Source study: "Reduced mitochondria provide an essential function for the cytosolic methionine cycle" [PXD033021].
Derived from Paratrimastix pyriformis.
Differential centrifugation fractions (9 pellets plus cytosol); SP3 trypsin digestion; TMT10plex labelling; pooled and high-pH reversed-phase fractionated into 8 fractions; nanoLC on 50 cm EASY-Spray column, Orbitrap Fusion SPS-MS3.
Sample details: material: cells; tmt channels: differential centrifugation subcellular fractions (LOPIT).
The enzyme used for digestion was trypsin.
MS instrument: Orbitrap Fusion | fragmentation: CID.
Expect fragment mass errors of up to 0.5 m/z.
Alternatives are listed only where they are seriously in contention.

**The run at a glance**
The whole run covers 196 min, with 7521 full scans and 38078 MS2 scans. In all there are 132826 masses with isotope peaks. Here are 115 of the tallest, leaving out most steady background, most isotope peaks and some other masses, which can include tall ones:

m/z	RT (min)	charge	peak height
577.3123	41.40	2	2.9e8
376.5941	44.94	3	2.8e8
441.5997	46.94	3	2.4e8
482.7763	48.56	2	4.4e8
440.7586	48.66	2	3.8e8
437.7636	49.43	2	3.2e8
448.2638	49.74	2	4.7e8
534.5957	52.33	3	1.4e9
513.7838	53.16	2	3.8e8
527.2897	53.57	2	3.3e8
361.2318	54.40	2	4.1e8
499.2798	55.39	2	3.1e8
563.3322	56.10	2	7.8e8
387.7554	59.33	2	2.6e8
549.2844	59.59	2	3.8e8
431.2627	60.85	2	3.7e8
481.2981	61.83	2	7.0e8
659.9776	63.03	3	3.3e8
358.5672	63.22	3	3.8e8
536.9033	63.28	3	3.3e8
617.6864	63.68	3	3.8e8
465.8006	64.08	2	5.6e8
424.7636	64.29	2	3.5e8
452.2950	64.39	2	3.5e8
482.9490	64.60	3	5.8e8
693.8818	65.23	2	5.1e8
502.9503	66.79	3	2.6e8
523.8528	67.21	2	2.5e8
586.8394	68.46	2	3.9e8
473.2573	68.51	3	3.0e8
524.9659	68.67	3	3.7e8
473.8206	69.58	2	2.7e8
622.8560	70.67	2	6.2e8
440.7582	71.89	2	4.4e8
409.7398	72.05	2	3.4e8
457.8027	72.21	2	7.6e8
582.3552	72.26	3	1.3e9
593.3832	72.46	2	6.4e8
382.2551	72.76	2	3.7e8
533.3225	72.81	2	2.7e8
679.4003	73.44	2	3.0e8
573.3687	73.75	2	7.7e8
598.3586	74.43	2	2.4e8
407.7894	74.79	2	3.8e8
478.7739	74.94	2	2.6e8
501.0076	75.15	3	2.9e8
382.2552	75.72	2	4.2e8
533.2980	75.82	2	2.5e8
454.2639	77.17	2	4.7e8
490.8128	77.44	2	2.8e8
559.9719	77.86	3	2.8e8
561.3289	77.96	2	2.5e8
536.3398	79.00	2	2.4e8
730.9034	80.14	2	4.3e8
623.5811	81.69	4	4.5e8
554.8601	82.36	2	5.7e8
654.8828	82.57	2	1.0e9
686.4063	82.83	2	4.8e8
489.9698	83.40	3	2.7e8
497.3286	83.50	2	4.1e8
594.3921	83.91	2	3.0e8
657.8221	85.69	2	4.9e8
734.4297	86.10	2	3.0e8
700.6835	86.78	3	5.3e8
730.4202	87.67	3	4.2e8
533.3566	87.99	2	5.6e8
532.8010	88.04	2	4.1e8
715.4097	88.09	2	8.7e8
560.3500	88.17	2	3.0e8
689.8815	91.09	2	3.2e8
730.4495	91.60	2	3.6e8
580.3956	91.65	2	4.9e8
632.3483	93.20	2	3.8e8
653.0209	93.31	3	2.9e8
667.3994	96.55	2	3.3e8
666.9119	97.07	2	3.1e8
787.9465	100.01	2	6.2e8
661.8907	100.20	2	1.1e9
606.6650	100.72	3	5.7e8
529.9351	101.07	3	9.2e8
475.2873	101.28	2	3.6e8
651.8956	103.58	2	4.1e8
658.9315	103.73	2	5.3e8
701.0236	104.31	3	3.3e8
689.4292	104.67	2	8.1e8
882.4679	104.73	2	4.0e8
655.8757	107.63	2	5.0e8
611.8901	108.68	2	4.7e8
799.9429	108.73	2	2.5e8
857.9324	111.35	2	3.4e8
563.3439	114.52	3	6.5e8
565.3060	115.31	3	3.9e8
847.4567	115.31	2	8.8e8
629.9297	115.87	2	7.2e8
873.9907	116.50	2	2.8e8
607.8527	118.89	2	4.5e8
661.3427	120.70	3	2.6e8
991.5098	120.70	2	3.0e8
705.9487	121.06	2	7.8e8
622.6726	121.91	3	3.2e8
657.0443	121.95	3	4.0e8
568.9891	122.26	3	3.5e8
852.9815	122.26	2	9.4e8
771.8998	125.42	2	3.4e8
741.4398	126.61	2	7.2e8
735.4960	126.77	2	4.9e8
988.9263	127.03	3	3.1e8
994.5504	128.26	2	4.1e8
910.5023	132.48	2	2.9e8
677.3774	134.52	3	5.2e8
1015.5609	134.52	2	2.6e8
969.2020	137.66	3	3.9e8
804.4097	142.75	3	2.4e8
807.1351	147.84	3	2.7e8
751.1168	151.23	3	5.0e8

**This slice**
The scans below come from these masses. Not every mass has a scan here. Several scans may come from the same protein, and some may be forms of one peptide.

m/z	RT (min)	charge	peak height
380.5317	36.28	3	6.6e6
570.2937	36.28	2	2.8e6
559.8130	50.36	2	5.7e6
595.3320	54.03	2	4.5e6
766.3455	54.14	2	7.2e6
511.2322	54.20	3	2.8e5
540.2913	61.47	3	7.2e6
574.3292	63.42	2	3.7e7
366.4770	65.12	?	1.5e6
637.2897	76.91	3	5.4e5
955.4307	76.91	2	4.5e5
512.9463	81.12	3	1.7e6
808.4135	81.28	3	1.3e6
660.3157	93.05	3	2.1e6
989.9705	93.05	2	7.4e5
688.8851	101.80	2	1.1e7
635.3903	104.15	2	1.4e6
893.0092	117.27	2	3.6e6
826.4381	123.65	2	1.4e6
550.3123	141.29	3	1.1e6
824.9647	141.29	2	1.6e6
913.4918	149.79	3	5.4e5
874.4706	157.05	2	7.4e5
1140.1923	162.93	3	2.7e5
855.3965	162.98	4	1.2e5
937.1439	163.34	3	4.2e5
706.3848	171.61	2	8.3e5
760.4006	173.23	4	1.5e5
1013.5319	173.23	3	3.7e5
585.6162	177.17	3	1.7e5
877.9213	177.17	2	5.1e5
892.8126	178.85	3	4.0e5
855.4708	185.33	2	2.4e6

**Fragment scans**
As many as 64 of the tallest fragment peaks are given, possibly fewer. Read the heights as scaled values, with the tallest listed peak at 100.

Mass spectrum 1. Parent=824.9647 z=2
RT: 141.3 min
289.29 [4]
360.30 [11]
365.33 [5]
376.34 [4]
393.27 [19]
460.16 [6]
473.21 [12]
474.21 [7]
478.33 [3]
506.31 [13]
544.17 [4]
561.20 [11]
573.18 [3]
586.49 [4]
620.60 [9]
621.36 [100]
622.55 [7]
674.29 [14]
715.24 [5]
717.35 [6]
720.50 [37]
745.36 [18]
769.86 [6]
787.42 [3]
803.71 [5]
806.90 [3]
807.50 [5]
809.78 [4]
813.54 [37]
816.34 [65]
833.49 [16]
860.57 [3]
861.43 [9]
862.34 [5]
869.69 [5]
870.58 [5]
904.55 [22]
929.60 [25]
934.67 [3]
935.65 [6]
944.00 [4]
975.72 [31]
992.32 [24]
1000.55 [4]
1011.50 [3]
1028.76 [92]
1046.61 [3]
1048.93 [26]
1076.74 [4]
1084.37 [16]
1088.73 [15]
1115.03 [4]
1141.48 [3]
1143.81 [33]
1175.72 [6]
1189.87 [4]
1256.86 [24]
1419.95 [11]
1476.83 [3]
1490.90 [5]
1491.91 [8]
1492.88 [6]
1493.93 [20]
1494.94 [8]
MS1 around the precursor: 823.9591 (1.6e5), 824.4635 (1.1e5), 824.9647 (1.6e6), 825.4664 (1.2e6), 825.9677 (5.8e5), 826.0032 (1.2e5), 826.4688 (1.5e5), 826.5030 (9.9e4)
Assigned peaks:
mz,ion
561.20,y5
674.29,y6 +L
745.36,y7 +A
929.60,y9 +LA
1028.76,y10 +V
1143.81,y11 +D
1256.86,y12 +L
393.27,b1 +[TMT6plex]-Y
506.31,b2 +L
621.36,b3 +D
720.50,b4 +V
833.49,b5 +L
904.55,b6 +A
975.72,b7 +A
1088.73,b8 +L
1175.72,b9 +S
544.17,y5-NH3
1011.50,y10-NH3
365.33,a1
478.33,a2
622.55,b3 isotope
Candidates:
#1 [TMT6plex]-YLDVLAALSQNGR (prob. 0.99)

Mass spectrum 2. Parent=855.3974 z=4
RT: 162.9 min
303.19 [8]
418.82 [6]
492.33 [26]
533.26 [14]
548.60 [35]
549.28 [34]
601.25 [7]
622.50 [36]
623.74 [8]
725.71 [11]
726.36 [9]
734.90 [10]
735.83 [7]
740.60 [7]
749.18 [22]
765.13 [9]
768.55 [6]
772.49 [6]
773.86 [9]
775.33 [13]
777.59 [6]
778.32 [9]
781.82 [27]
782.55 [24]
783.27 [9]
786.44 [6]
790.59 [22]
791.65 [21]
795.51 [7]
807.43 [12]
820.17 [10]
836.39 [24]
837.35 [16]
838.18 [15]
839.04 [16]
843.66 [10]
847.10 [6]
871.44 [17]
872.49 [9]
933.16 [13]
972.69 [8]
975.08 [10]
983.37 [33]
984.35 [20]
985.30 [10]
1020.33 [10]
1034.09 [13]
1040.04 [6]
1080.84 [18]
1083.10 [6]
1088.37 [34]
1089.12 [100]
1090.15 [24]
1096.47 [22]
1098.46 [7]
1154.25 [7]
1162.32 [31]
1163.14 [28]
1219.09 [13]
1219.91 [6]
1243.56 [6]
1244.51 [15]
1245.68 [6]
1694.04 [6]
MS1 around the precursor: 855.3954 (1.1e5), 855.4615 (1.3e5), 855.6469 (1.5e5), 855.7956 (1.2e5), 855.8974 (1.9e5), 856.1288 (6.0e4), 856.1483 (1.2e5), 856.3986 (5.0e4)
Assigned peaks:
mz,ion
303.19,y2 +QR
533.26,y4 +TE
790.59,y6 +WA
1020.33,y8 +DD
933.16,y17++
1040.04,y19++ +IT
1088.37,y20++ +P
1162.32,y21++ +F
765.13,b5
836.39,b6 +A
418.82,b6++
492.33,b7++ +F
1096.47,b8 +I
1243.56,b9 +F
622.50,b9++
772.49,y6-H2O
1034.09,b18-H2O++
1098.46,b19-H2O++
983.37,b7 or y18++
837.35,b6 isotope
Candidates:
#1 [TMT6plex]-AMSDMAFIFPITPASAM[Oxidation]GENADDWATEQR (prob. 0.90)

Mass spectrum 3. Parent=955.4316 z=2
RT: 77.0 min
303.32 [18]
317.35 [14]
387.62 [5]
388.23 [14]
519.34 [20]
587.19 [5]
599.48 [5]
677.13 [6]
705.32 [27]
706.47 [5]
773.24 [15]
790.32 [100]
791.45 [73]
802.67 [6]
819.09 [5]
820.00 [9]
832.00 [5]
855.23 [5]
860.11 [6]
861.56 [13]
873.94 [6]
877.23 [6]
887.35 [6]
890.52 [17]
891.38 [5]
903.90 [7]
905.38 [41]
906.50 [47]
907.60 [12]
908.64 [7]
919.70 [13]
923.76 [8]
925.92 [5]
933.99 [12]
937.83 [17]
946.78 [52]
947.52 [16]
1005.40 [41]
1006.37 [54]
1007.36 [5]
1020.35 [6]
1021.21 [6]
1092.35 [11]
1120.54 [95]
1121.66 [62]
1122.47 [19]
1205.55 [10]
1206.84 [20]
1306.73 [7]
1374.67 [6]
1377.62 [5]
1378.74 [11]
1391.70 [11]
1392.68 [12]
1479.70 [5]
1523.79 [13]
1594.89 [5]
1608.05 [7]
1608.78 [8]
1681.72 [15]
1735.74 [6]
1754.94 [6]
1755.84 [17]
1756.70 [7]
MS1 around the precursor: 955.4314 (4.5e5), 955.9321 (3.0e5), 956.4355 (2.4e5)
Compared with scan 2, this peptide measures about 1508.71 Da lighter. Shared peaks include that scan's y2, y6 and y8.
Assigned peaks:
mz,ion
303.32,y2 +QR
790.32,y6
905.38,y7 +D
1020.35,y8 +D
1205.55,y10 +NA
1391.70,y12 +GE
317.35,b1 +[TMT6plex]-S
388.23,b2 +A
519.34,b3 +M
705.32,b5 +GE
890.52,b7 +NA
1005.40,b8 +D
1120.54,b9 +D
1306.73,b10 +W
1377.62,b11 +A
1735.74,b14 +TEQ
587.19,y5-NH3
773.24,y6-NH3
887.35,y7-H2O
1374.67,y12-NH3
946.78,prec-H2O++
706.47,b5 isotope
891.38,b7 isotope
1121.66,b9 isotope
1392.68,y12 isotope
Candidates:
#1 [TMT6plex]-SAMGENADDWATEQR (prob. 0.99)

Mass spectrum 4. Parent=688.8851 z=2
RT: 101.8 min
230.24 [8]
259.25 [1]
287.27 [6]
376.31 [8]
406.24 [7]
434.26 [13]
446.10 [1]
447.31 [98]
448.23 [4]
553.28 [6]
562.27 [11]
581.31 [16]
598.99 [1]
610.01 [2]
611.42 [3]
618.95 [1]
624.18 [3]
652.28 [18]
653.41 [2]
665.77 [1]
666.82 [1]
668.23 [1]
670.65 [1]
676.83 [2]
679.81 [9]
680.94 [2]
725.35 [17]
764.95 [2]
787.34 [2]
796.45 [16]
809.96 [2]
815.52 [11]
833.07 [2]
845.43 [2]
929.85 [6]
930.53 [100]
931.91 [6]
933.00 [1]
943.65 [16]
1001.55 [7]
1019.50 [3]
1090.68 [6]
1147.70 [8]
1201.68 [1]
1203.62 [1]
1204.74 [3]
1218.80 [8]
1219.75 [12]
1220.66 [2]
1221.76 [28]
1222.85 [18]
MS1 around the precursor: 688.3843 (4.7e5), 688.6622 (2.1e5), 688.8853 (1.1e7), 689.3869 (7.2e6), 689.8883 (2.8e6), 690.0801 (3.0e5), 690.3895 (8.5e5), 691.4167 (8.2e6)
Assigned peaks:
mz,ion
376.31,y1 +K[TMT6plex]
447.31,y2 +A
562.27,y3 +D
725.35,y4 +Y
796.45,y5 +A
943.65,y6 +F
1090.68,y7 +F
287.27,b1 +[TMT6plex]-G
434.26,b2 +F
581.31,b3 +F
652.28,b4 +A
815.52,b5 +Y
930.53,b6 +D
1001.55,b7 +A
406.24,a2
553.28,a3
679.81,prec-H2O++
448.23,y2 isotope
653.41,b4 isotope
Candidates:
#1 [TMT6plex]-GFFAYDAK[TMT6plex] (prob. 0.99)

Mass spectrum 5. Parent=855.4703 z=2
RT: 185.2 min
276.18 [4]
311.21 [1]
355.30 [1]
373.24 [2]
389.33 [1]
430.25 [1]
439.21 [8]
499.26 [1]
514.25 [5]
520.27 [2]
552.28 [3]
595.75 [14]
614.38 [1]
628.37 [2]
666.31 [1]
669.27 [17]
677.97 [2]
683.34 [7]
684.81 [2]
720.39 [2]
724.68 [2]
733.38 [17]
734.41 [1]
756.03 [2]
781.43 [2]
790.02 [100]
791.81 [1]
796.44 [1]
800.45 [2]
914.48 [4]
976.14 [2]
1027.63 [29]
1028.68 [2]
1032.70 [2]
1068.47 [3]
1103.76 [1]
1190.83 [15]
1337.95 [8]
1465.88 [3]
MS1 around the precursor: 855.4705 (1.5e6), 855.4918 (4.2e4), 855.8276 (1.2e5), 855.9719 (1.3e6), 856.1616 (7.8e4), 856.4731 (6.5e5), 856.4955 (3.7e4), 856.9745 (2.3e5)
Assigned peaks:
mz,ion
373.24,y3 +QLL
520.27,y4 +F
683.34,y5 +Y
800.45,b6
914.48,b7 +N
1027.63,b8 +I
1190.83,b9 +Y
1337.95,b10 +F
1465.88,b11 +Q
1028.68,b8 isotope
Candidates:
#1 [TMT6plex]-GLVDDANIYFQLL (prob. 0.99)

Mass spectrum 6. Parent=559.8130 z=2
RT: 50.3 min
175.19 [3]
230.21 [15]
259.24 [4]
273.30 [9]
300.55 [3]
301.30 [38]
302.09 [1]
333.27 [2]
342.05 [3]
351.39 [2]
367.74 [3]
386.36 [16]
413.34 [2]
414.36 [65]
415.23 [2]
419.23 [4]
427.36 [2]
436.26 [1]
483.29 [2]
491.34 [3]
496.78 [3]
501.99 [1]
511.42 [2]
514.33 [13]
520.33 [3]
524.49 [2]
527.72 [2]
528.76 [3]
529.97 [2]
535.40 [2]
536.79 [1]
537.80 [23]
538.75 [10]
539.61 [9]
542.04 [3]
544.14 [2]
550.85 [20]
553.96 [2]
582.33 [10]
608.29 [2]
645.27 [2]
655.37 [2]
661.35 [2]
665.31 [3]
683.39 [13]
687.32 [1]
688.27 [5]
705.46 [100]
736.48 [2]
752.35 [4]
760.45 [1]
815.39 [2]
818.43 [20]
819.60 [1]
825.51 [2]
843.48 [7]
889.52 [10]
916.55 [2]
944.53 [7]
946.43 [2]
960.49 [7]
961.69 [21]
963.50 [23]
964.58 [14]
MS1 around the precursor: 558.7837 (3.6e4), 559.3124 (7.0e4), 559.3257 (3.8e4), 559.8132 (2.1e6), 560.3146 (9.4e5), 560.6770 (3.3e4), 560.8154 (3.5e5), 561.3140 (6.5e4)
Assigned peaks:
mz,ion
175.19,y1 +R
705.46,y6
818.43,y7 +I
301.30,b1 +[TMT6plex]-A
414.36,b2 +I
582.33,b4 +PA
683.39,b5 +T
843.48,b6 +C[Carbamidomethyl]
944.53,b7 +T
259.24,y2-NH3
419.23,y3-NH3
520.33,y4-NH3
688.27,y6-NH3
665.31,b5-H2O
273.30,a1
386.36,a2
483.29,a3
550.85,prec-H2O++
415.23,b2 isotope
819.60,y7 isotope
Candidates:
#1 [TMT6plex]-AIPATC[Carbamidomethyl]TR (prob. 0.99)

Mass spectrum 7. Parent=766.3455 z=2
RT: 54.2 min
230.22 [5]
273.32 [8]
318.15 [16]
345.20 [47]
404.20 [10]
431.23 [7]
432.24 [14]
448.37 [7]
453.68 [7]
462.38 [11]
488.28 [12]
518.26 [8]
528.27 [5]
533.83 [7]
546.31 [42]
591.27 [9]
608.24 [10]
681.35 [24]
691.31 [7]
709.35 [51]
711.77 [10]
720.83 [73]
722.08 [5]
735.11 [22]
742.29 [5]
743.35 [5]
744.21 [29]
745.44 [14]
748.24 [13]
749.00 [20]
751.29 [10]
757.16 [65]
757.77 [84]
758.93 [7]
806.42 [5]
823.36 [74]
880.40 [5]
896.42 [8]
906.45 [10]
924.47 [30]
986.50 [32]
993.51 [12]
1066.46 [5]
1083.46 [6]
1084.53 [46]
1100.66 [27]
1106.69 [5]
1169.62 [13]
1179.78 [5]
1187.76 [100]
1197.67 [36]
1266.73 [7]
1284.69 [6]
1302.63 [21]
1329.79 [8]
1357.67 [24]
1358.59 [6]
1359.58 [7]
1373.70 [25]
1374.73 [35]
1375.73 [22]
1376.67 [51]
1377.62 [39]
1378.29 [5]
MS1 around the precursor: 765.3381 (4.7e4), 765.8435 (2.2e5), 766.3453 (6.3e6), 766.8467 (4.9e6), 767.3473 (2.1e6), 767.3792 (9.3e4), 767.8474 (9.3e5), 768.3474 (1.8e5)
Assigned peaks:
mz,ion
448.37,y3 +IC[Carbamidomethyl]R
608.24,y4 +C[Carbamidomethyl]
823.36,y7 +GGT
986.50,y8 +Y
1100.66,y9 +N
345.20,b1 +[TMT6plex]-D
432.24,b2 +S
546.31,b3 +N
924.47,b7
1084.53,b8 +C[Carbamidomethyl]
1197.67,b9 +I
1357.67,b10 +C[Carbamidomethyl]
318.15,y2-NH3
431.23,y3-NH3
591.27,y4-NH3
1083.46,y9-NH3
528.27,b3-H2O
906.45,b7-H2O
1066.46,b8-H2O
404.20,a2
518.26,a3
681.35,a4
896.42,a7
709.35,y5 or b4
1169.62,a9 or y10-H2O
757.77,prec-H2O++
1358.59,b10 isotope
Candidates:
#1 [TMT6plex]-DSNYGGTC[Carbamidomethyl]IC[Carbamidomethyl]R (prob. 0.99)

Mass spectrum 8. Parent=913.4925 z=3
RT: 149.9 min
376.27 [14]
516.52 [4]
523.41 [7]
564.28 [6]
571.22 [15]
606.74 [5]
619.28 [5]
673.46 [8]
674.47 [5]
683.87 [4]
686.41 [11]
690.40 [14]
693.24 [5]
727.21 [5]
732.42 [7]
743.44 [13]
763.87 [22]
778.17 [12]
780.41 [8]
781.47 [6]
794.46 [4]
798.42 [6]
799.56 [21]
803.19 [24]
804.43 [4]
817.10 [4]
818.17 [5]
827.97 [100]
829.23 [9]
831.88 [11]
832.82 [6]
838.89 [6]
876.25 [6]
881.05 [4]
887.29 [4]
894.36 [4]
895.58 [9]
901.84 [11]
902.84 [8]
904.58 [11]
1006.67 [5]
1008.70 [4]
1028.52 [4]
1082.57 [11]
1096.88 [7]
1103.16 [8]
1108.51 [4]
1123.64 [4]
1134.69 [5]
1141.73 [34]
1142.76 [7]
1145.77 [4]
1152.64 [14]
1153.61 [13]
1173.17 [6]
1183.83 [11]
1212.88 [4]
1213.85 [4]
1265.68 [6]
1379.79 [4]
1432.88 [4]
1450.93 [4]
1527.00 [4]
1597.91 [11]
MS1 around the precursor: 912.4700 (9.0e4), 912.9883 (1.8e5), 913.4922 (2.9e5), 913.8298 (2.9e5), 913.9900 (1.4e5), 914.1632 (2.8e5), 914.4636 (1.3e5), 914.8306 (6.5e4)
Assigned peaks:
mz,ion
376.27,y1 +K[TMT6plex]
523.41,y2 +F
686.41,y3 +Y
1141.73,y8
571.22,y8++
778.17,y12++
829.23,y13++ +T
743.44,b5
1082.57,b8 +PLE
1183.83,b9 +T
1379.79,b11 +PV
690.40,b11++
1527.00,b12 +F
763.87,b12++
1597.91,b13 +A
799.56,b13++
1108.51,b19++
798.42,y4-NH3
1123.64,y8-H2O
1173.17,b20-H2O++
1142.76,y8 isotope
Candidates:
#1 [TMT6plex]-GWAQAPLETPVFAPGATEYFK[TMT6plex] (prob. 0.90)

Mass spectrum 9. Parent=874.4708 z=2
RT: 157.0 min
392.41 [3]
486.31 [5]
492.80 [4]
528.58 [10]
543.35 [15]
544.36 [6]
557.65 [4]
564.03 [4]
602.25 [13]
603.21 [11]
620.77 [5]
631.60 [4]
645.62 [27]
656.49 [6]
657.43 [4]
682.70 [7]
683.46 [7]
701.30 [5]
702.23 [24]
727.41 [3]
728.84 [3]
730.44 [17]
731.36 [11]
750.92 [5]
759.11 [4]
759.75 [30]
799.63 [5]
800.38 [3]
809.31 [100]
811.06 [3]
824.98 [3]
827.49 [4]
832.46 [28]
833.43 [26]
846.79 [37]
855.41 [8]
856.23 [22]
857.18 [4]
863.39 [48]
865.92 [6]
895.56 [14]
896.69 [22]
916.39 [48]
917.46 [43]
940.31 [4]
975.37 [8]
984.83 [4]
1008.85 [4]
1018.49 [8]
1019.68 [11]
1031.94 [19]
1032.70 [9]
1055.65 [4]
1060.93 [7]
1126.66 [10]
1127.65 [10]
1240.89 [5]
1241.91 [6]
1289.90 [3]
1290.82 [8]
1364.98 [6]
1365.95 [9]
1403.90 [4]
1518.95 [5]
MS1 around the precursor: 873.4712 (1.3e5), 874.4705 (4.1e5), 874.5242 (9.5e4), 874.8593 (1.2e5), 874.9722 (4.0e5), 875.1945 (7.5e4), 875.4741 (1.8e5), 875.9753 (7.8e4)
Assigned peaks:
mz,ion
832.46,y7
1018.49,y9 +GE
730.44,b5
916.39,b7 +GE
1126.66,b9 +PL
Candidates:
#1 [TMT6plex]-EQGSVGEPLYLDVL (prob. 0.75)

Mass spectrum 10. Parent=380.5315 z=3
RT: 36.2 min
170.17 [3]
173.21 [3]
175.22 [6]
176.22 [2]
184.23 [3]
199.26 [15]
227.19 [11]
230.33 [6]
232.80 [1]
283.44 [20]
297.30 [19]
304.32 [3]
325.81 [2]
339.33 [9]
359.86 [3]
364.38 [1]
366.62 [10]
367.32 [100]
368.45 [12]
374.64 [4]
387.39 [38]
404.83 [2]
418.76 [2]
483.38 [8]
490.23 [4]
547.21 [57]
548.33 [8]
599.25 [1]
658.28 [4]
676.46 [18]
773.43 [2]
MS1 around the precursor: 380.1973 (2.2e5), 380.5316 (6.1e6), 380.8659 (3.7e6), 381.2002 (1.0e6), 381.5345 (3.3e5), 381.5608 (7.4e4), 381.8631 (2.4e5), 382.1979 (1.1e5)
Assigned peaks:
mz,ion
175.22,y1 +R
304.32,y2 +E
490.23,y3 +W
547.21,y4 +G
676.46,y5 +E
773.43,y6 +P
387.39,y6++
367.32,b1 +[TMT6plex]-H
184.23,b1++
297.30,b3++ +PE
325.81,b4++ +G
483.38,b6++ +WE
658.28,y5-H2O
374.64,prec-H2O+++
368.45,b1 isotope
548.33,y4 isotope
Candidates:
#1 [TMT6plex]-HPEGWER (prob. 0.99)

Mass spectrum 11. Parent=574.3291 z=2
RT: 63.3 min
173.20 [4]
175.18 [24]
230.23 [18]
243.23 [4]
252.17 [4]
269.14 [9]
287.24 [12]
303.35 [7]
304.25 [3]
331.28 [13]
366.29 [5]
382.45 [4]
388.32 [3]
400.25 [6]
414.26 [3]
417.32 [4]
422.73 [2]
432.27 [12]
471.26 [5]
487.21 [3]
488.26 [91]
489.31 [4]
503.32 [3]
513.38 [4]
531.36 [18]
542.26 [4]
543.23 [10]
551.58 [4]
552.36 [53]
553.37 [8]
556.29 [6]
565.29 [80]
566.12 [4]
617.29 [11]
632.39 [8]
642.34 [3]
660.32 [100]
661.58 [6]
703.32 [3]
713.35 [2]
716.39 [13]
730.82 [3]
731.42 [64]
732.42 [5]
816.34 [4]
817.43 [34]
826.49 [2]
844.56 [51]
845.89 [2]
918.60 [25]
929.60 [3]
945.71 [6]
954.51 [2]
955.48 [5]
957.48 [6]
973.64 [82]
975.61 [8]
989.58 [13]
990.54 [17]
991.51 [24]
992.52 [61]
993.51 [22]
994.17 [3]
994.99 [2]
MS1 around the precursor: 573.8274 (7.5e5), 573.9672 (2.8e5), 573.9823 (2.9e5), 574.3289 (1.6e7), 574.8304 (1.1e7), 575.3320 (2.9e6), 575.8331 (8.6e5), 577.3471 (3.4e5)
Assigned peaks:
mz,ion
175.18,y1 +R
417.32,y3 +LE
488.26,y4 +A
617.29,y5 +E
716.39,y6 +V
817.43,y7 +T
331.28,b1 +[TMT6plex]-T
432.27,b2 +T
531.36,b3 +V
660.32,b4 +E
731.42,b5 +A
844.56,b6 +L
973.64,b7 +E
471.26,y4-NH3
414.26,b2-H2O
513.38,b3-H2O
642.34,b4-H2O
713.35,b5-H2O
826.49,b6-H2O
955.48,b7-H2O
303.35,a1
503.32,a3
632.39,a4
565.29,prec-H2O++
489.31,y4 isotope
732.42,b5 isotope
Candidates:
#1 [TMT6plex]-TTVEALER (prob. 0.99)

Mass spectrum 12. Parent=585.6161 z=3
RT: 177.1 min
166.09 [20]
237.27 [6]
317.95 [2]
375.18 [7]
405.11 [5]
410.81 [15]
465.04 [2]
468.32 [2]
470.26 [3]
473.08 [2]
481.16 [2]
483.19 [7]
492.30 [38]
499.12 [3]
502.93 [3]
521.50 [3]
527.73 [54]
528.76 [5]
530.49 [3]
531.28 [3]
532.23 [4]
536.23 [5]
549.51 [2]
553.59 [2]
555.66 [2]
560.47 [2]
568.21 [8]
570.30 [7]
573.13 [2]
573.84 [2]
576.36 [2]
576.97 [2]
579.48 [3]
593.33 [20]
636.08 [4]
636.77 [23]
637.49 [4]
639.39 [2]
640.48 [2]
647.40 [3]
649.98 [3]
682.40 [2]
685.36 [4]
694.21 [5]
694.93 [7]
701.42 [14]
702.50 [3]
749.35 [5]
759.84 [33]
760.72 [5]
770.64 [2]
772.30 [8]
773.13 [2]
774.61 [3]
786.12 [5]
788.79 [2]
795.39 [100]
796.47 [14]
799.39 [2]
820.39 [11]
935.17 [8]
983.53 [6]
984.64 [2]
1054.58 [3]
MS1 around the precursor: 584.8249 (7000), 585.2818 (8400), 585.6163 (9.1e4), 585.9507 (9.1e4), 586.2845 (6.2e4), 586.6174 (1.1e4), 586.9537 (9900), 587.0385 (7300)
Assigned peaks:
mz,ion
166.09,y1 +F
483.19,y4 +DMA
570.30,y5 +S
701.42,y6 +M
772.30,y7 +A
749.35,b5
820.39,b6 +A
410.81,b6++
983.53,b7 +Y
492.30,b7++
1054.58,b8 +A
527.73,b8++
593.33,b9++ +M
636.77,b10++ +S
759.84,b12++ +DM
795.39,b13++ +A
702.50,y6 isotope
773.13,y7 isotope
984.64,b7 isotope
Candidates:
#1 [TMT6plex]-AATYIAYAMSDMAF (prob. 0.90)

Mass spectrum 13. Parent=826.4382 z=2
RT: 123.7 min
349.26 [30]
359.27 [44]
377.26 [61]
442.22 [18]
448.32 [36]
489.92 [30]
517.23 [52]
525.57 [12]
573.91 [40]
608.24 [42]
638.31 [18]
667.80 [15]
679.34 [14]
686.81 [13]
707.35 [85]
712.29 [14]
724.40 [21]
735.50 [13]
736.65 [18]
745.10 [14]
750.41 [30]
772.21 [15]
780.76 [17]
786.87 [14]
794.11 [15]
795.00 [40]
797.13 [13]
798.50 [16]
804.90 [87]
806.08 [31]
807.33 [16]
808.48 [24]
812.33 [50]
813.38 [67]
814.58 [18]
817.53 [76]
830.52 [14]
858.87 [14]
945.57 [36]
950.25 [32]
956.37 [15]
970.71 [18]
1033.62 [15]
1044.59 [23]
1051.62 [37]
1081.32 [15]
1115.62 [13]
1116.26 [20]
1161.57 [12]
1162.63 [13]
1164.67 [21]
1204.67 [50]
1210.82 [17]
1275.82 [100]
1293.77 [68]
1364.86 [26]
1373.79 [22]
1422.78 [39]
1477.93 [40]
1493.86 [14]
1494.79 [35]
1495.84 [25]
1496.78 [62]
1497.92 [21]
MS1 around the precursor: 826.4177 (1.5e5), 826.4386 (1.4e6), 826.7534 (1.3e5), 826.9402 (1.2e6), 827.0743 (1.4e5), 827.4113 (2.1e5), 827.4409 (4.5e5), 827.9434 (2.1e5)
Assigned peaks:
mz,ion
359.27,y3 +ALR
830.52,y7
945.57,y8 +D
1044.59,y9 +V
1204.67,y10 +C[Carbamidomethyl]
1275.82,y11 +A
638.31,y11++
377.26,b1 +[TMT6plex]-F
448.32,b2 +A
608.24,b3 +C[Carbamidomethyl]
707.35,b4 +V
1051.62,b7 +DQT
1164.67,b8 +L
1293.77,b9 +E
1364.86,b10 +A
1477.93,b11 +L
1033.62,b7-H2O
349.26,a1
679.34,a4
817.53,prec-H2O++
Candidates:
#1 [TMT6plex]-FAC[Carbamidomethyl]VDQTLEALR (prob. 0.99)

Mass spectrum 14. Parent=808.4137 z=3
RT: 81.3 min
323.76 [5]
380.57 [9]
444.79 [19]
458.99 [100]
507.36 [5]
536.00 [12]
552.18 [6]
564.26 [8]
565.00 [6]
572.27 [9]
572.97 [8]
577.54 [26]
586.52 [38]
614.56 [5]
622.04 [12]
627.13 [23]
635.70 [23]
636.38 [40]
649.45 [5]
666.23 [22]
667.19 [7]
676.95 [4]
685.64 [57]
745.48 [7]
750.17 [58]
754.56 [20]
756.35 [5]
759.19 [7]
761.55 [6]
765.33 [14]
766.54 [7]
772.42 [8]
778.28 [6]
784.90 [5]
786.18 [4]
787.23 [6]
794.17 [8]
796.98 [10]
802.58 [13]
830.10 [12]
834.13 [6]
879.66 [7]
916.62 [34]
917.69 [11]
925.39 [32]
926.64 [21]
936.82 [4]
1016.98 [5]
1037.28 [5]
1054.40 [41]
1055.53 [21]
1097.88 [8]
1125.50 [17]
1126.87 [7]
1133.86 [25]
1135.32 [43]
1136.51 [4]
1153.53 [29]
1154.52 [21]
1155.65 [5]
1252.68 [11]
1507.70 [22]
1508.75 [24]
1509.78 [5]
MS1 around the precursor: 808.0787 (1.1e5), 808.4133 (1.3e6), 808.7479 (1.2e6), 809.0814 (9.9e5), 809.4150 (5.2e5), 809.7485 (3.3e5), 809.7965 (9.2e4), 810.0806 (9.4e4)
Assigned peaks:
mz,ion
552.18,y4
666.23,y5 +N
765.33,y6 +V
925.39,y7 +C[Carbamidomethyl]
1054.40,y8 +E
1153.53,y9 +V
1252.68,y10 +V
1507.70,y13 +PGT
754.56,y13++
916.62,b4
458.99,b4++
507.36,b5++ +P
536.00,b6++ +G
586.52,b7++ +T
636.38,b8++ +V
685.64,b9++ +V
750.17,b10++ +E
830.10,b11++ +C[Carbamidomethyl]
879.66,b12++ +V
936.82,b13++ +N
1125.50,b16++ +C[Carbamidomethyl]GC[Carbamidomethyl]
745.48,y13-H2O++
577.54,y9++ or b7-H2O++
627.13,y10++ or b8-H2O++
802.58,prec-H2O+++
667.19,y5 isotope
917.69,b4 isotope
1055.53,y8 isotope
1154.52,y9 isotope
1508.75,y13 isotope
Candidates:
#1 [TMT6plex]-SK[TMT6plex]LEPGTVVEC[Carbamidomethyl]VNC[Carbamidomethyl]GC[Carbamidomethyl]R (prob. 0.99)

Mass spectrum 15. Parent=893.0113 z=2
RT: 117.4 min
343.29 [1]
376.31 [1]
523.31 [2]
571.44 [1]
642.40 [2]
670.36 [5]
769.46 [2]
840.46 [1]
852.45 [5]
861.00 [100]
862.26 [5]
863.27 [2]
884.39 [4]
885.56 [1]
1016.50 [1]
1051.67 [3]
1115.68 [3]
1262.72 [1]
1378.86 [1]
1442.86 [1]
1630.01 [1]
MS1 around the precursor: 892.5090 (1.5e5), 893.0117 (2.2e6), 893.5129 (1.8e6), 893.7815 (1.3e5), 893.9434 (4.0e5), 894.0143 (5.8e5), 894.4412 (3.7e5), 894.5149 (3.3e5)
Assigned peaks:
mz,ion
376.31,y1 +K[TMT6plex]
523.31,y2 +F
769.46,y4 +VF
343.29,b1 +[TMT6plex]-I
571.44,b3 +NN
1016.50,b7
1262.72,b9 +VF
Candidates:
#1 [TMT6plex]-INNVM[Oxidation]QAVFFK[TMT6plex] (prob. 0.90)

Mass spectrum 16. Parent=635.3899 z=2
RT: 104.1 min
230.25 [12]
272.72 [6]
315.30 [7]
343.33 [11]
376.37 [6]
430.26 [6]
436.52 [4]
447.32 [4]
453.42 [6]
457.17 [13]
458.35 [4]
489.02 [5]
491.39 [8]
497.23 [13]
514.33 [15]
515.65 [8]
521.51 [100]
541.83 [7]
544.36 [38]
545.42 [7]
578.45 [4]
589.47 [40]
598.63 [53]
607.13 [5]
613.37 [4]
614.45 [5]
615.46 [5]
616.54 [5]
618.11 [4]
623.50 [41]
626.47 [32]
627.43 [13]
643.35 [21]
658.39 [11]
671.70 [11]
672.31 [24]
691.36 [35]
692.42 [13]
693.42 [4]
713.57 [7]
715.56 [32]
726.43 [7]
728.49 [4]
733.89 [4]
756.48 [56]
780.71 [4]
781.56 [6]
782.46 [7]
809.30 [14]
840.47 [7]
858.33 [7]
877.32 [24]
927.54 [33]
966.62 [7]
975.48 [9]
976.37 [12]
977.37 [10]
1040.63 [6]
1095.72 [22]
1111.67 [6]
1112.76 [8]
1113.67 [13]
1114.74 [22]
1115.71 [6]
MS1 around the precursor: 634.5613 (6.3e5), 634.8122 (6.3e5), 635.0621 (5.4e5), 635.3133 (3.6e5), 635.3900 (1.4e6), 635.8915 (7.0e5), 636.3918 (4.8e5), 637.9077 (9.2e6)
Assigned peaks:
mz,ion
514.33,y4
627.43,y5 +L
726.43,y6 +V
840.47,y7 +N
927.54,y8 +S
343.33,b1 +[TMT6plex]-L
430.26,b2 +S
544.36,b3 +N
643.35,b4 +V
756.48,b5 +L
966.62,b7 +PI
1095.72,b8 +E
497.23,y4-NH3
315.30,a1
615.46,a4
728.49,a5
626.47,prec-H2O++
545.42,b3 isotope
Candidates:
#1 [TMT6plex]-LSNVLPIER (prob. 0.99)

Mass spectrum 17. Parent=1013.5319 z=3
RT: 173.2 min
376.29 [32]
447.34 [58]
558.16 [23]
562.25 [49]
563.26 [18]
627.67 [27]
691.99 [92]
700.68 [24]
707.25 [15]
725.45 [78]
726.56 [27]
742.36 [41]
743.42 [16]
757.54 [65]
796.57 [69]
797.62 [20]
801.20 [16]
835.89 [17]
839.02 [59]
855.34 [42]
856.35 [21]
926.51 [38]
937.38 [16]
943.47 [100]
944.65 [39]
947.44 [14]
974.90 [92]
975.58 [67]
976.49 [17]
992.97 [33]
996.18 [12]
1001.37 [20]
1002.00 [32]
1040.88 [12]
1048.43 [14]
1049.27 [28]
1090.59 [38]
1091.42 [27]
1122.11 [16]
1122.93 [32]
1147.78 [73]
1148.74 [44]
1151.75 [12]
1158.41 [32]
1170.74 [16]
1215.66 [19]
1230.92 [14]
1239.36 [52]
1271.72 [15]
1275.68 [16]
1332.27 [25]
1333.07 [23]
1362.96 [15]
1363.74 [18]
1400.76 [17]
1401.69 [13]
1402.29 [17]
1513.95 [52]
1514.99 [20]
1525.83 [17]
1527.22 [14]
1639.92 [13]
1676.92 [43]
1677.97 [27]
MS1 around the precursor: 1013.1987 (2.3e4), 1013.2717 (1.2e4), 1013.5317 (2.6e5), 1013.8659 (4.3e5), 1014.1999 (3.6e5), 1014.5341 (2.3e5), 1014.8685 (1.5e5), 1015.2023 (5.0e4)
Against scan 4, this peptide measures about 1661.82 Da heavier. Shared peaks include that scan's y1, y2, y3, y4, y5, y6 and y7.
Assigned peaks:
mz,ion
376.29,y1 +K[TMT6plex]
447.34,y2 +A
562.25,y3 +D
725.45,y4 +Y
796.57,y5 +A
943.47,y6 +F
1090.59,y7 +F
1147.78,y8 +G
1275.68,y9 +Q
1525.83,y11 +YS
558.16,b3 +[TMT6plex]-NTI
742.36,b5 +AI
855.34,b6 +I
926.51,b7 +A
1170.74,b9 +DE
1271.72,b10 +T
1400.76,b11 +E
1513.95,b12 +L
757.54,b12++
1676.92,b13 +Y
839.02,b13++
974.90,b16++ +SQG
1122.11,b18++ +FF
1239.36,b20++ +AY
1332.27,b22++ +DA
691.99,b11-H2O++
563.26,y3 isotope
726.56,y4 isotope
743.42,b5 isotope
797.62,y5 isotope
856.35,b6 isotope
944.65,y6 isotope
1091.42,y7 isotope
1148.74,y8 isotope
1401.69,b11 isotope
1514.99,b12 isotope
1677.97,b13 isotope
Candidates:
#1 [TMT6plex]-NTIAIIADETELYSQGFFAYDAK[TMT6plex] (prob. 0.99)

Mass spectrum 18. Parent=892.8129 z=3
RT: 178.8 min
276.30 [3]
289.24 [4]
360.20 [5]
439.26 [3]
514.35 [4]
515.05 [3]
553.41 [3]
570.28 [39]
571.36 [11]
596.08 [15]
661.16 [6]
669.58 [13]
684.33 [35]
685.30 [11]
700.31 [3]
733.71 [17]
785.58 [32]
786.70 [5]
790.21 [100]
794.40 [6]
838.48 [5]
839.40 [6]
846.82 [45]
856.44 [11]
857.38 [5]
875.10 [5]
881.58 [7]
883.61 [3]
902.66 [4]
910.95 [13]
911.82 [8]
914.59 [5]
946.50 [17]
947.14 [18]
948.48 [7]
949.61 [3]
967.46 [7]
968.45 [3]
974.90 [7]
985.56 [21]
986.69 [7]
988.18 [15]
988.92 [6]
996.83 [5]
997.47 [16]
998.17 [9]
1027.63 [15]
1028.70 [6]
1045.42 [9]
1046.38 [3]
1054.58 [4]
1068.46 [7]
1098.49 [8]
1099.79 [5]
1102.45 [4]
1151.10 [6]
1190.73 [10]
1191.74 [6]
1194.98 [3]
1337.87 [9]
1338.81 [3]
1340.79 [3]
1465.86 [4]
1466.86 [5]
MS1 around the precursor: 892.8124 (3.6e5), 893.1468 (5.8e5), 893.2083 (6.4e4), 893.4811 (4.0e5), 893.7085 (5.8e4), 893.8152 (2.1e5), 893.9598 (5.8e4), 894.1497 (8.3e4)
Compared with scan 5, the neutral mass is about 966.49 Da heavier. The peaks in common include that scan's b7, b8, b9, b10 and b11.
Assigned peaks:
mz,ion
289.24,y2 +NR
360.20,y3 +A
570.28,y5 +PI
684.33,y6 +N
785.58,y7 +T
856.44,y8 +A
985.56,y9 +E
1098.49,y10 +L
974.90,y17++
914.59,b7
1027.63,b8 +I
1190.73,b9 +Y
596.08,b9++
1337.87,b10 +F
669.58,b10++
1465.86,b11 +Q
733.71,b11++
790.21,b12++ +L
846.82,b13++ +L
910.95,b14++ +E
946.50,b15++ +A
997.47,b16++ +T
553.41,y5-NH3
838.48,y8-H2O
839.40,y8-NH3
967.46,y9-H2O
988.18,b16-H2O++
1045.42,b17-H2O++
571.36,y5 isotope
685.30,y6 isotope
786.70,y7 isotope
857.38,y8 isotope
986.69,y9 isotope
1028.70,b8 isotope
1191.74,b9 isotope
1338.81,b10 isotope
1466.86,b11 isotope
Candidates:
#1 [TMT6plex]-GLVDDANIYFQLLEATNPIANR (prob. 0.99)

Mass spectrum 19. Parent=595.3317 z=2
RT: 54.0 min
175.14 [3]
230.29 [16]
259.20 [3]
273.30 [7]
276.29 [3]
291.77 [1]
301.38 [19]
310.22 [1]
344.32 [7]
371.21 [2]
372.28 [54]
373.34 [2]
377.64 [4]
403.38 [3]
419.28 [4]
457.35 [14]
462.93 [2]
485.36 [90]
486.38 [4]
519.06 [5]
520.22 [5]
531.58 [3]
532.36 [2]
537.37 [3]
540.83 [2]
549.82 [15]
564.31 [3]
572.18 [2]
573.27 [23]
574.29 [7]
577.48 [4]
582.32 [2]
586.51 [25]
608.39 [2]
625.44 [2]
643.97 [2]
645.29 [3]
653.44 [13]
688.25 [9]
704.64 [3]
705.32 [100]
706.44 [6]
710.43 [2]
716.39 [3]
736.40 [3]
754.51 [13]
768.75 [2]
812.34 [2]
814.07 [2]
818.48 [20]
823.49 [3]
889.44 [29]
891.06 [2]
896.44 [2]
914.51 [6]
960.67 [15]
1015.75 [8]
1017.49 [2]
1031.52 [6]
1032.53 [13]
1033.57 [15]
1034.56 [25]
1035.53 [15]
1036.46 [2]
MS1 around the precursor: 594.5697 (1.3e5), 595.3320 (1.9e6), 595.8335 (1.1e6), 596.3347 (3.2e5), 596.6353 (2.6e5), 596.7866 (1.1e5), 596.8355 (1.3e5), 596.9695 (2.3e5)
Against scan 6, this peptide measures about 71.04 Da heavier. Shared peaks include that scan's b1, y1, y6 and y7. Moved by the same mass: that scan's b2 to 485.36 (b3 here), b4 to 653.44 (b5 here), b5 to 754.51 (b6 here), b6 to 914.51 (b7 here).
Assigned peaks:
mz,ion
175.14,y1 +R
276.29,y2 +T
537.37,y4 +TC[Carbamidomethyl]
608.39,y5 +A
705.32,y6 +P
818.48,y7 +I
889.44,y8 +A
301.38,b1 +[TMT6plex]-A
372.28,b2 +A
485.36,b3 +I
653.44,b5 +PA
754.51,b6 +T
914.51,b7 +C[Carbamidomethyl]
259.20,y2-NH3
419.28,y3-NH3
520.22,y4-NH3
688.25,y6-NH3
564.31,b4-H2O
736.40,b6-H2O
273.30,a1
344.32,a2
457.35,a3
586.51,prec-H2O++
373.34,b2 isotope
486.38,b3 isotope
706.44,y6 isotope
Candidates:
#1 [TMT6plex]-AAIPATC[Carbamidomethyl]TR (prob. 0.99)

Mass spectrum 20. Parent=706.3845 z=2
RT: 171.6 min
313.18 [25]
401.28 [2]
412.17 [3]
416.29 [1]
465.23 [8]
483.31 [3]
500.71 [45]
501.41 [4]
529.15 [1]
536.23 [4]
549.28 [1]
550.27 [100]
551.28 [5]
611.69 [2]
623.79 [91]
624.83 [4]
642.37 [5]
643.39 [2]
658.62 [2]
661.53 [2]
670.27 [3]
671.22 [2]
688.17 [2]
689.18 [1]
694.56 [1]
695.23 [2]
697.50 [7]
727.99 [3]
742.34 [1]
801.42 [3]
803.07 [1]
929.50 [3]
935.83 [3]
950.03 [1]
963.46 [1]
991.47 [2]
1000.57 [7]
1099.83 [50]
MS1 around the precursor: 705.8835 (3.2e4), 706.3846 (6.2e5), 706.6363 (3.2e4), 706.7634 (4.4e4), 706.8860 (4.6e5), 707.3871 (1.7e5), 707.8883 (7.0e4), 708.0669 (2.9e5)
Assigned peaks:
mz,ion
313.18,y2 +FF
412.17,y3 +V
483.31,y4 +A
801.42,b5
929.50,b6 +Q
1000.57,b7 +A
1099.83,b8 +V
465.23,y4-H2O
642.37,a4
697.50,prec-H2O++
Candidates:
#1 [TMT6plex]-INNVMQAVFF (prob. 0.99)

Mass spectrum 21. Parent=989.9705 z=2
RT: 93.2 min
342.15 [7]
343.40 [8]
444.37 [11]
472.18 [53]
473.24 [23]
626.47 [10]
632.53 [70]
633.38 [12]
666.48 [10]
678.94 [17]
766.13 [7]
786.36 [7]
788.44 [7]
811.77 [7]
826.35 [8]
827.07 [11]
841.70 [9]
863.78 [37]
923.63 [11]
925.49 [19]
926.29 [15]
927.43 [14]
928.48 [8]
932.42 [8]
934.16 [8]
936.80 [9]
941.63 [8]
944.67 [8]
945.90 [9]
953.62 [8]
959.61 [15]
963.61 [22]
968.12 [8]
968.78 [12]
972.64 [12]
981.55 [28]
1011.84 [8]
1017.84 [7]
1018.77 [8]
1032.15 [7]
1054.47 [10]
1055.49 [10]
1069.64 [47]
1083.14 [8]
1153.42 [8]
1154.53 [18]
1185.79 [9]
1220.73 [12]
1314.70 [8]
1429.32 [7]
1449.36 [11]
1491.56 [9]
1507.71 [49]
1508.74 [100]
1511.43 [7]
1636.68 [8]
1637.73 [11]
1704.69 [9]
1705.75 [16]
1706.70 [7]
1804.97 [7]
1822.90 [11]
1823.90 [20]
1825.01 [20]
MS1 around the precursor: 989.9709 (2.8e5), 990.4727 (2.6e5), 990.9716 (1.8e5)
Compared with scan 14, the neutral mass is about 444.29 Da lighter. Recurring here: scan 14's y5, y9 and y13. Shifted by that mass: that scan's b4 to 472.18 (b2 here).
Assigned peaks:
mz,ion
666.48,y5
1153.42,y9
1507.71,y13
1636.68,y14 +E
343.40,b1 +[TMT6plex]-L
472.18,b2 +E
626.47,b4 +PG
826.35,b6 +TV
1804.97,b14
444.37,a2
925.49,b7 or y7
1054.47,y8 or b8
473.24,b2 isotope
Candidates:
#1 [TMT6plex]-LEPGTVVEC[Carbamidomethyl]VNC[Carbamidomethyl]GC[Carbamidomethyl]R (prob. 0.99)

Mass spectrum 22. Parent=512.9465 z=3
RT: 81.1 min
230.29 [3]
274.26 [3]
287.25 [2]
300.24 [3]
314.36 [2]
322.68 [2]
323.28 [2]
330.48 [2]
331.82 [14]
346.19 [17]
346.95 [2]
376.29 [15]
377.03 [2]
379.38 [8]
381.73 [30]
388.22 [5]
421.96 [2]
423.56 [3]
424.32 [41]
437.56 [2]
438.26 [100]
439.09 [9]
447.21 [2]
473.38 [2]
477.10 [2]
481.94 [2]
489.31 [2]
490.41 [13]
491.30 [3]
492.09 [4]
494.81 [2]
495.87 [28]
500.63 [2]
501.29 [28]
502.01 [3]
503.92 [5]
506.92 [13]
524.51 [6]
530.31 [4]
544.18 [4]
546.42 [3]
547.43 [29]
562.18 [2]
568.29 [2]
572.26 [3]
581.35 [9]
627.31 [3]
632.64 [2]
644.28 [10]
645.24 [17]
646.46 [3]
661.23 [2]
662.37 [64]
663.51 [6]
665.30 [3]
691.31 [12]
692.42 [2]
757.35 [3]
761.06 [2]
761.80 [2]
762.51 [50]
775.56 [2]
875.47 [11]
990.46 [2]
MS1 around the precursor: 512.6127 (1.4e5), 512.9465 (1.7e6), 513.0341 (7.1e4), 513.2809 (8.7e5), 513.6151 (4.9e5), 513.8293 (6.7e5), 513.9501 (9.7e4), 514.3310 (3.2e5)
Assigned peaks:
mz,ion
376.29,y1 +K[TMT6plex]
490.41,y2 +N
547.43,y3 +G
274.26,y3++
662.37,y4 +D
331.82,y4++
775.56,y5 +I
388.22,y5++
544.18,b2 +[TMT6plex]-QW
691.31,b3 +M[Oxidation]
346.19,b3++
762.51,b4 +A
381.73,b4++
875.47,b5 +I
438.26,b5++
990.46,b6 +D
495.87,b6++
524.51,b7++ +G
530.31,y3-NH3
379.38,y5-H2O++
572.26,b8-H2O++
581.35,b8++ or y8-H2O++
506.92,prec-H2O+++
491.30,y2 isotope
663.51,y4 isotope
692.42,b3 isotope
Candidates:
#1 [TMT6plex]-QWM[Oxidation]AIDGNK[TMT6plex] (prob. 0.99)

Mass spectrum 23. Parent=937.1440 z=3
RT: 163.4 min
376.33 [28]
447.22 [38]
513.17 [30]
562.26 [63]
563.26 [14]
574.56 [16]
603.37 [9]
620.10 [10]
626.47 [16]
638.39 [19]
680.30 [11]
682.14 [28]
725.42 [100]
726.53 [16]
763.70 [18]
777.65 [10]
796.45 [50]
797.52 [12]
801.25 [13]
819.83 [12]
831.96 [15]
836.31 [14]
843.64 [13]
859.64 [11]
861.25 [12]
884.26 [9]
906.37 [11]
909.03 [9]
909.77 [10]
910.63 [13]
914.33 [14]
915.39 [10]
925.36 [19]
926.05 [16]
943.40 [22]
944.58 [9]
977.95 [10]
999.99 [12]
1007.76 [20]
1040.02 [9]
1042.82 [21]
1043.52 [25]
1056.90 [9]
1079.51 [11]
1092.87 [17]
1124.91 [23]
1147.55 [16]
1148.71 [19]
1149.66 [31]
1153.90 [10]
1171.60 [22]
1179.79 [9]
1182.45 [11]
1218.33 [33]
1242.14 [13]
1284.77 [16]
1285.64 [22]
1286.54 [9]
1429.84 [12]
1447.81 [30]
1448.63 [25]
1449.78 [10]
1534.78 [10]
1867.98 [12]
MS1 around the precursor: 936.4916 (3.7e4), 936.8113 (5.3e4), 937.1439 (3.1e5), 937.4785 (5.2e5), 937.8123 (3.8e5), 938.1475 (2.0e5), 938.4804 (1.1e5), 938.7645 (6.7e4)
Compared with scan 17, this peptide measures about 229.16 Da lighter. The peaks in common include scan 17's y1, y2, y3, y4, y5, y6 and y8. Moved by the same mass: scan 17's b5 to 513.17, b6 to 626.47, b11 to 1171.60, b12 to 1284.77, b13 to 1447.81.
Assigned peaks:
mz,ion
376.33,y1 +K[TMT6plex]
447.22,y2 +A
562.26,y3 +D
725.42,y4 +Y
796.45,y5 +A
943.40,y6 +F
1147.55,y8 +GF
574.56,y8++
638.39,y9++ +Q
682.14,y10++ +S
763.70,y11++ +Y
819.83,y12++ +L
884.26,y13++ +E
1056.90,y16++ +DET
1092.87,y17++ +A
513.17,b5
626.47,b6 +I
1171.60,b11
1284.77,b12 +L
1447.81,b13 +Y
1534.78,b14 +S
831.96,b15++ +Q
1007.76,b18++ +GFF
1124.91,b20++ +AY
1182.45,b21++ +D
563.26,y3 isotope
726.53,y4 isotope
797.52,y5 isotope
944.58,y6 isotope
1448.63,b13 isotope
Candidates:
#1 NTIAIIADETELYSQGFFAYDAK[TMT6plex] (prob. 0.99)

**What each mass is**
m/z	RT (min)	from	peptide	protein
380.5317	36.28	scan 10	[TMT6plex]-HPEGWER	G10 protein (A0ABQ8UCG4)
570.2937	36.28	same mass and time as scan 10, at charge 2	[TMT6plex]-HPEGWER	G10 protein (A0ABQ8UCG4)
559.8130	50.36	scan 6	[TMT6plex]-AIPATC[Carbamidomethyl]TR	Pyruvate:ferredoxin oxidoreductase (A0ABQ8U3W5)
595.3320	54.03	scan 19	[TMT6plex]-AAIPATC[Carbamidomethyl]TR	Pyruvate:ferredoxin oxidoreductase (A0ABQ8U3W5)
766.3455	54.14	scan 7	[TMT6plex]-DSNYGGTC[Carbamidomethyl]IC[Carbamidomethyl]R	G10 protein (A0ABQ8UCG4)
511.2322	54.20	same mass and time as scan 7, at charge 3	[TMT6plex]-DSNYGGTC[Carbamidomethyl]IC[Carbamidomethyl]R	G10 protein (A0ABQ8UCG4)
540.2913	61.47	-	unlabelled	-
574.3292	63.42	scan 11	[TMT6plex]-TTVEALER	Pyruvate:ferredoxin oxidoreductase (A0ABQ8U3W5)
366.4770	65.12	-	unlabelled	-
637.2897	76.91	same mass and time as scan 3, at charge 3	[TMT6plex]-SAMGENADDWATEQR	Pyruvate:ferredoxin oxidoreductase (A0ABQ8U3W5)
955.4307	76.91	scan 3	[TMT6plex]-SAMGENADDWATEQR	Pyruvate:ferredoxin oxidoreductase (A0ABQ8U3W5)
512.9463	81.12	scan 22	[TMT6plex]-QWM[Oxidation]AIDGNK[TMT6plex]	Pyruvate:ferredoxin oxidoreductase (A0ABQ8U3W5)
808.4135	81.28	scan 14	[TMT6plex]-SK[TMT6plex]LEPGTVVEC[Carbamidomethyl]VNC[Carbamidomethyl]GC[Carbamidomethyl]R	G10 protein (A0ABQ8UCG4)
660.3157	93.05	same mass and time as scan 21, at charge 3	[TMT6plex]-LEPGTVVEC[Carbamidomethyl]VNC[Carbamidomethyl]GC[Carbamidomethyl]R	G10 protein (A0ABQ8UCG4)
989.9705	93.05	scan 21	[TMT6plex]-LEPGTVVEC[Carbamidomethyl]VNC[Carbamidomethyl]GC[Carbamidomethyl]R	G10 protein (A0ABQ8UCG4)
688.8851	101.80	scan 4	[TMT6plex]-GFFAYDAK[TMT6plex]	Pyruvate:ferredoxin oxidoreductase (A0ABQ8U3W5)
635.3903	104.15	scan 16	[TMT6plex]-LSNVLPIER	Pyruvate:ferredoxin oxidoreductase (A0ABQ8U3W5)
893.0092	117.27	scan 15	[TMT6plex]-INNVM[Oxidation]QAVFFK[TMT6plex]	Pyruvate:ferredoxin oxidoreductase (A0ABQ8U3W5)
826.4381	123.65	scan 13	[TMT6plex]-FAC[Carbamidomethyl]VDQTLEALR	Pyruvate:ferredoxin oxidoreductase (A0ABQ8U3W5)
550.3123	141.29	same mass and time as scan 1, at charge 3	[TMT6plex]-YLDVLAALSQNGR	Pyruvate:ferredoxin oxidoreductase (A0ABQ8U3W5)
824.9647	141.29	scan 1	[TMT6plex]-YLDVLAALSQNGR	Pyruvate:ferredoxin oxidoreductase (A0ABQ8U3W5)
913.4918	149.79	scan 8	[TMT6plex]-GWAQAPLETPVFAPGATEYFK[TMT6plex]	Pyruvate:ferredoxin oxidoreductase (A0ABQ8U3W5)
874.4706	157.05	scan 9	[TMT6plex]-EQGSVGEPLYLDVL (uncertain)	Pyruvate:ferredoxin oxidoreductase (A0ABQ8U3W5), if the peptide is right
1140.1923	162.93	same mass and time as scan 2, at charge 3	[TMT6plex]-AMSDMAFIFPITPASAM[Oxidation]GENADDWATEQR	Pyruvate:ferredoxin oxidoreductase (A0ABQ8U3W5)
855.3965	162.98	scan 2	[TMT6plex]-AMSDMAFIFPITPASAM[Oxidation]GENADDWATEQR	Pyruvate:ferredoxin oxidoreductase (A0ABQ8U3W5)
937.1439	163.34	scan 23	NTIAIIADETELYSQGFFAYDAK[TMT6plex]	Pyruvate:ferredoxin oxidoreductase (A0ABQ8U3W5)
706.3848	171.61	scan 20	[TMT6plex]-INNVMQAVFF	Pyruvate:ferredoxin oxidoreductase (A0ABQ8U3W5)
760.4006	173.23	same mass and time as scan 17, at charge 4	[TMT6plex]-NTIAIIADETELYSQGFFAYDAK[TMT6plex]	Pyruvate:ferredoxin oxidoreductase (A0ABQ8U3W5)
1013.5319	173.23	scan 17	[TMT6plex]-NTIAIIADETELYSQGFFAYDAK[TMT6plex]	Pyruvate:ferredoxin oxidoreductase (A0ABQ8U3W5)
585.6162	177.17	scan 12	[TMT6plex]-AATYIAYAMSDMAF	Pyruvate:ferredoxin oxidoreductase (A0ABQ8U3W5)
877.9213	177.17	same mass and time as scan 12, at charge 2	[TMT6plex]-AATYIAYAMSDMAF	Pyruvate:ferredoxin oxidoreductase (A0ABQ8U3W5)
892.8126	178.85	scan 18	[TMT6plex]-GLVDDANIYFQLLEATNPIANR	Pyruvate:ferredoxin oxidoreductase (A0ABQ8U3W5)
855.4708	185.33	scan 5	[TMT6plex]-GLVDDANIYFQLL	Pyruvate:ferredoxin oxidoreductase (A0ABQ8U3W5)

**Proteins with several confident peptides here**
- Scans 1, 2, 3, 4, 5, 6, 8, 11, 12, 13, 15, 16, 17, 18, 19, 20, 22 and 23: 17 peptides of Pyruvate:ferredoxin oxidoreductase (PAPYR_12211, A0ABQ8U3W5). These scans cover residues 715-759, 929-950, 1027-1035, 1053-1065, 1151-1173, 1232-1239, 1274-1293, 1318-1329 and 1336-1356 of its 1870 residues. Scan 9 may belong here too.
- Scans 7, 10, 14 and 21: 4 peptides of G10 protein (PAPYR_7700, A0ABQ8UCG4). These scans cover residues 11-17, 110-120 and 124-140 of its 147 residues.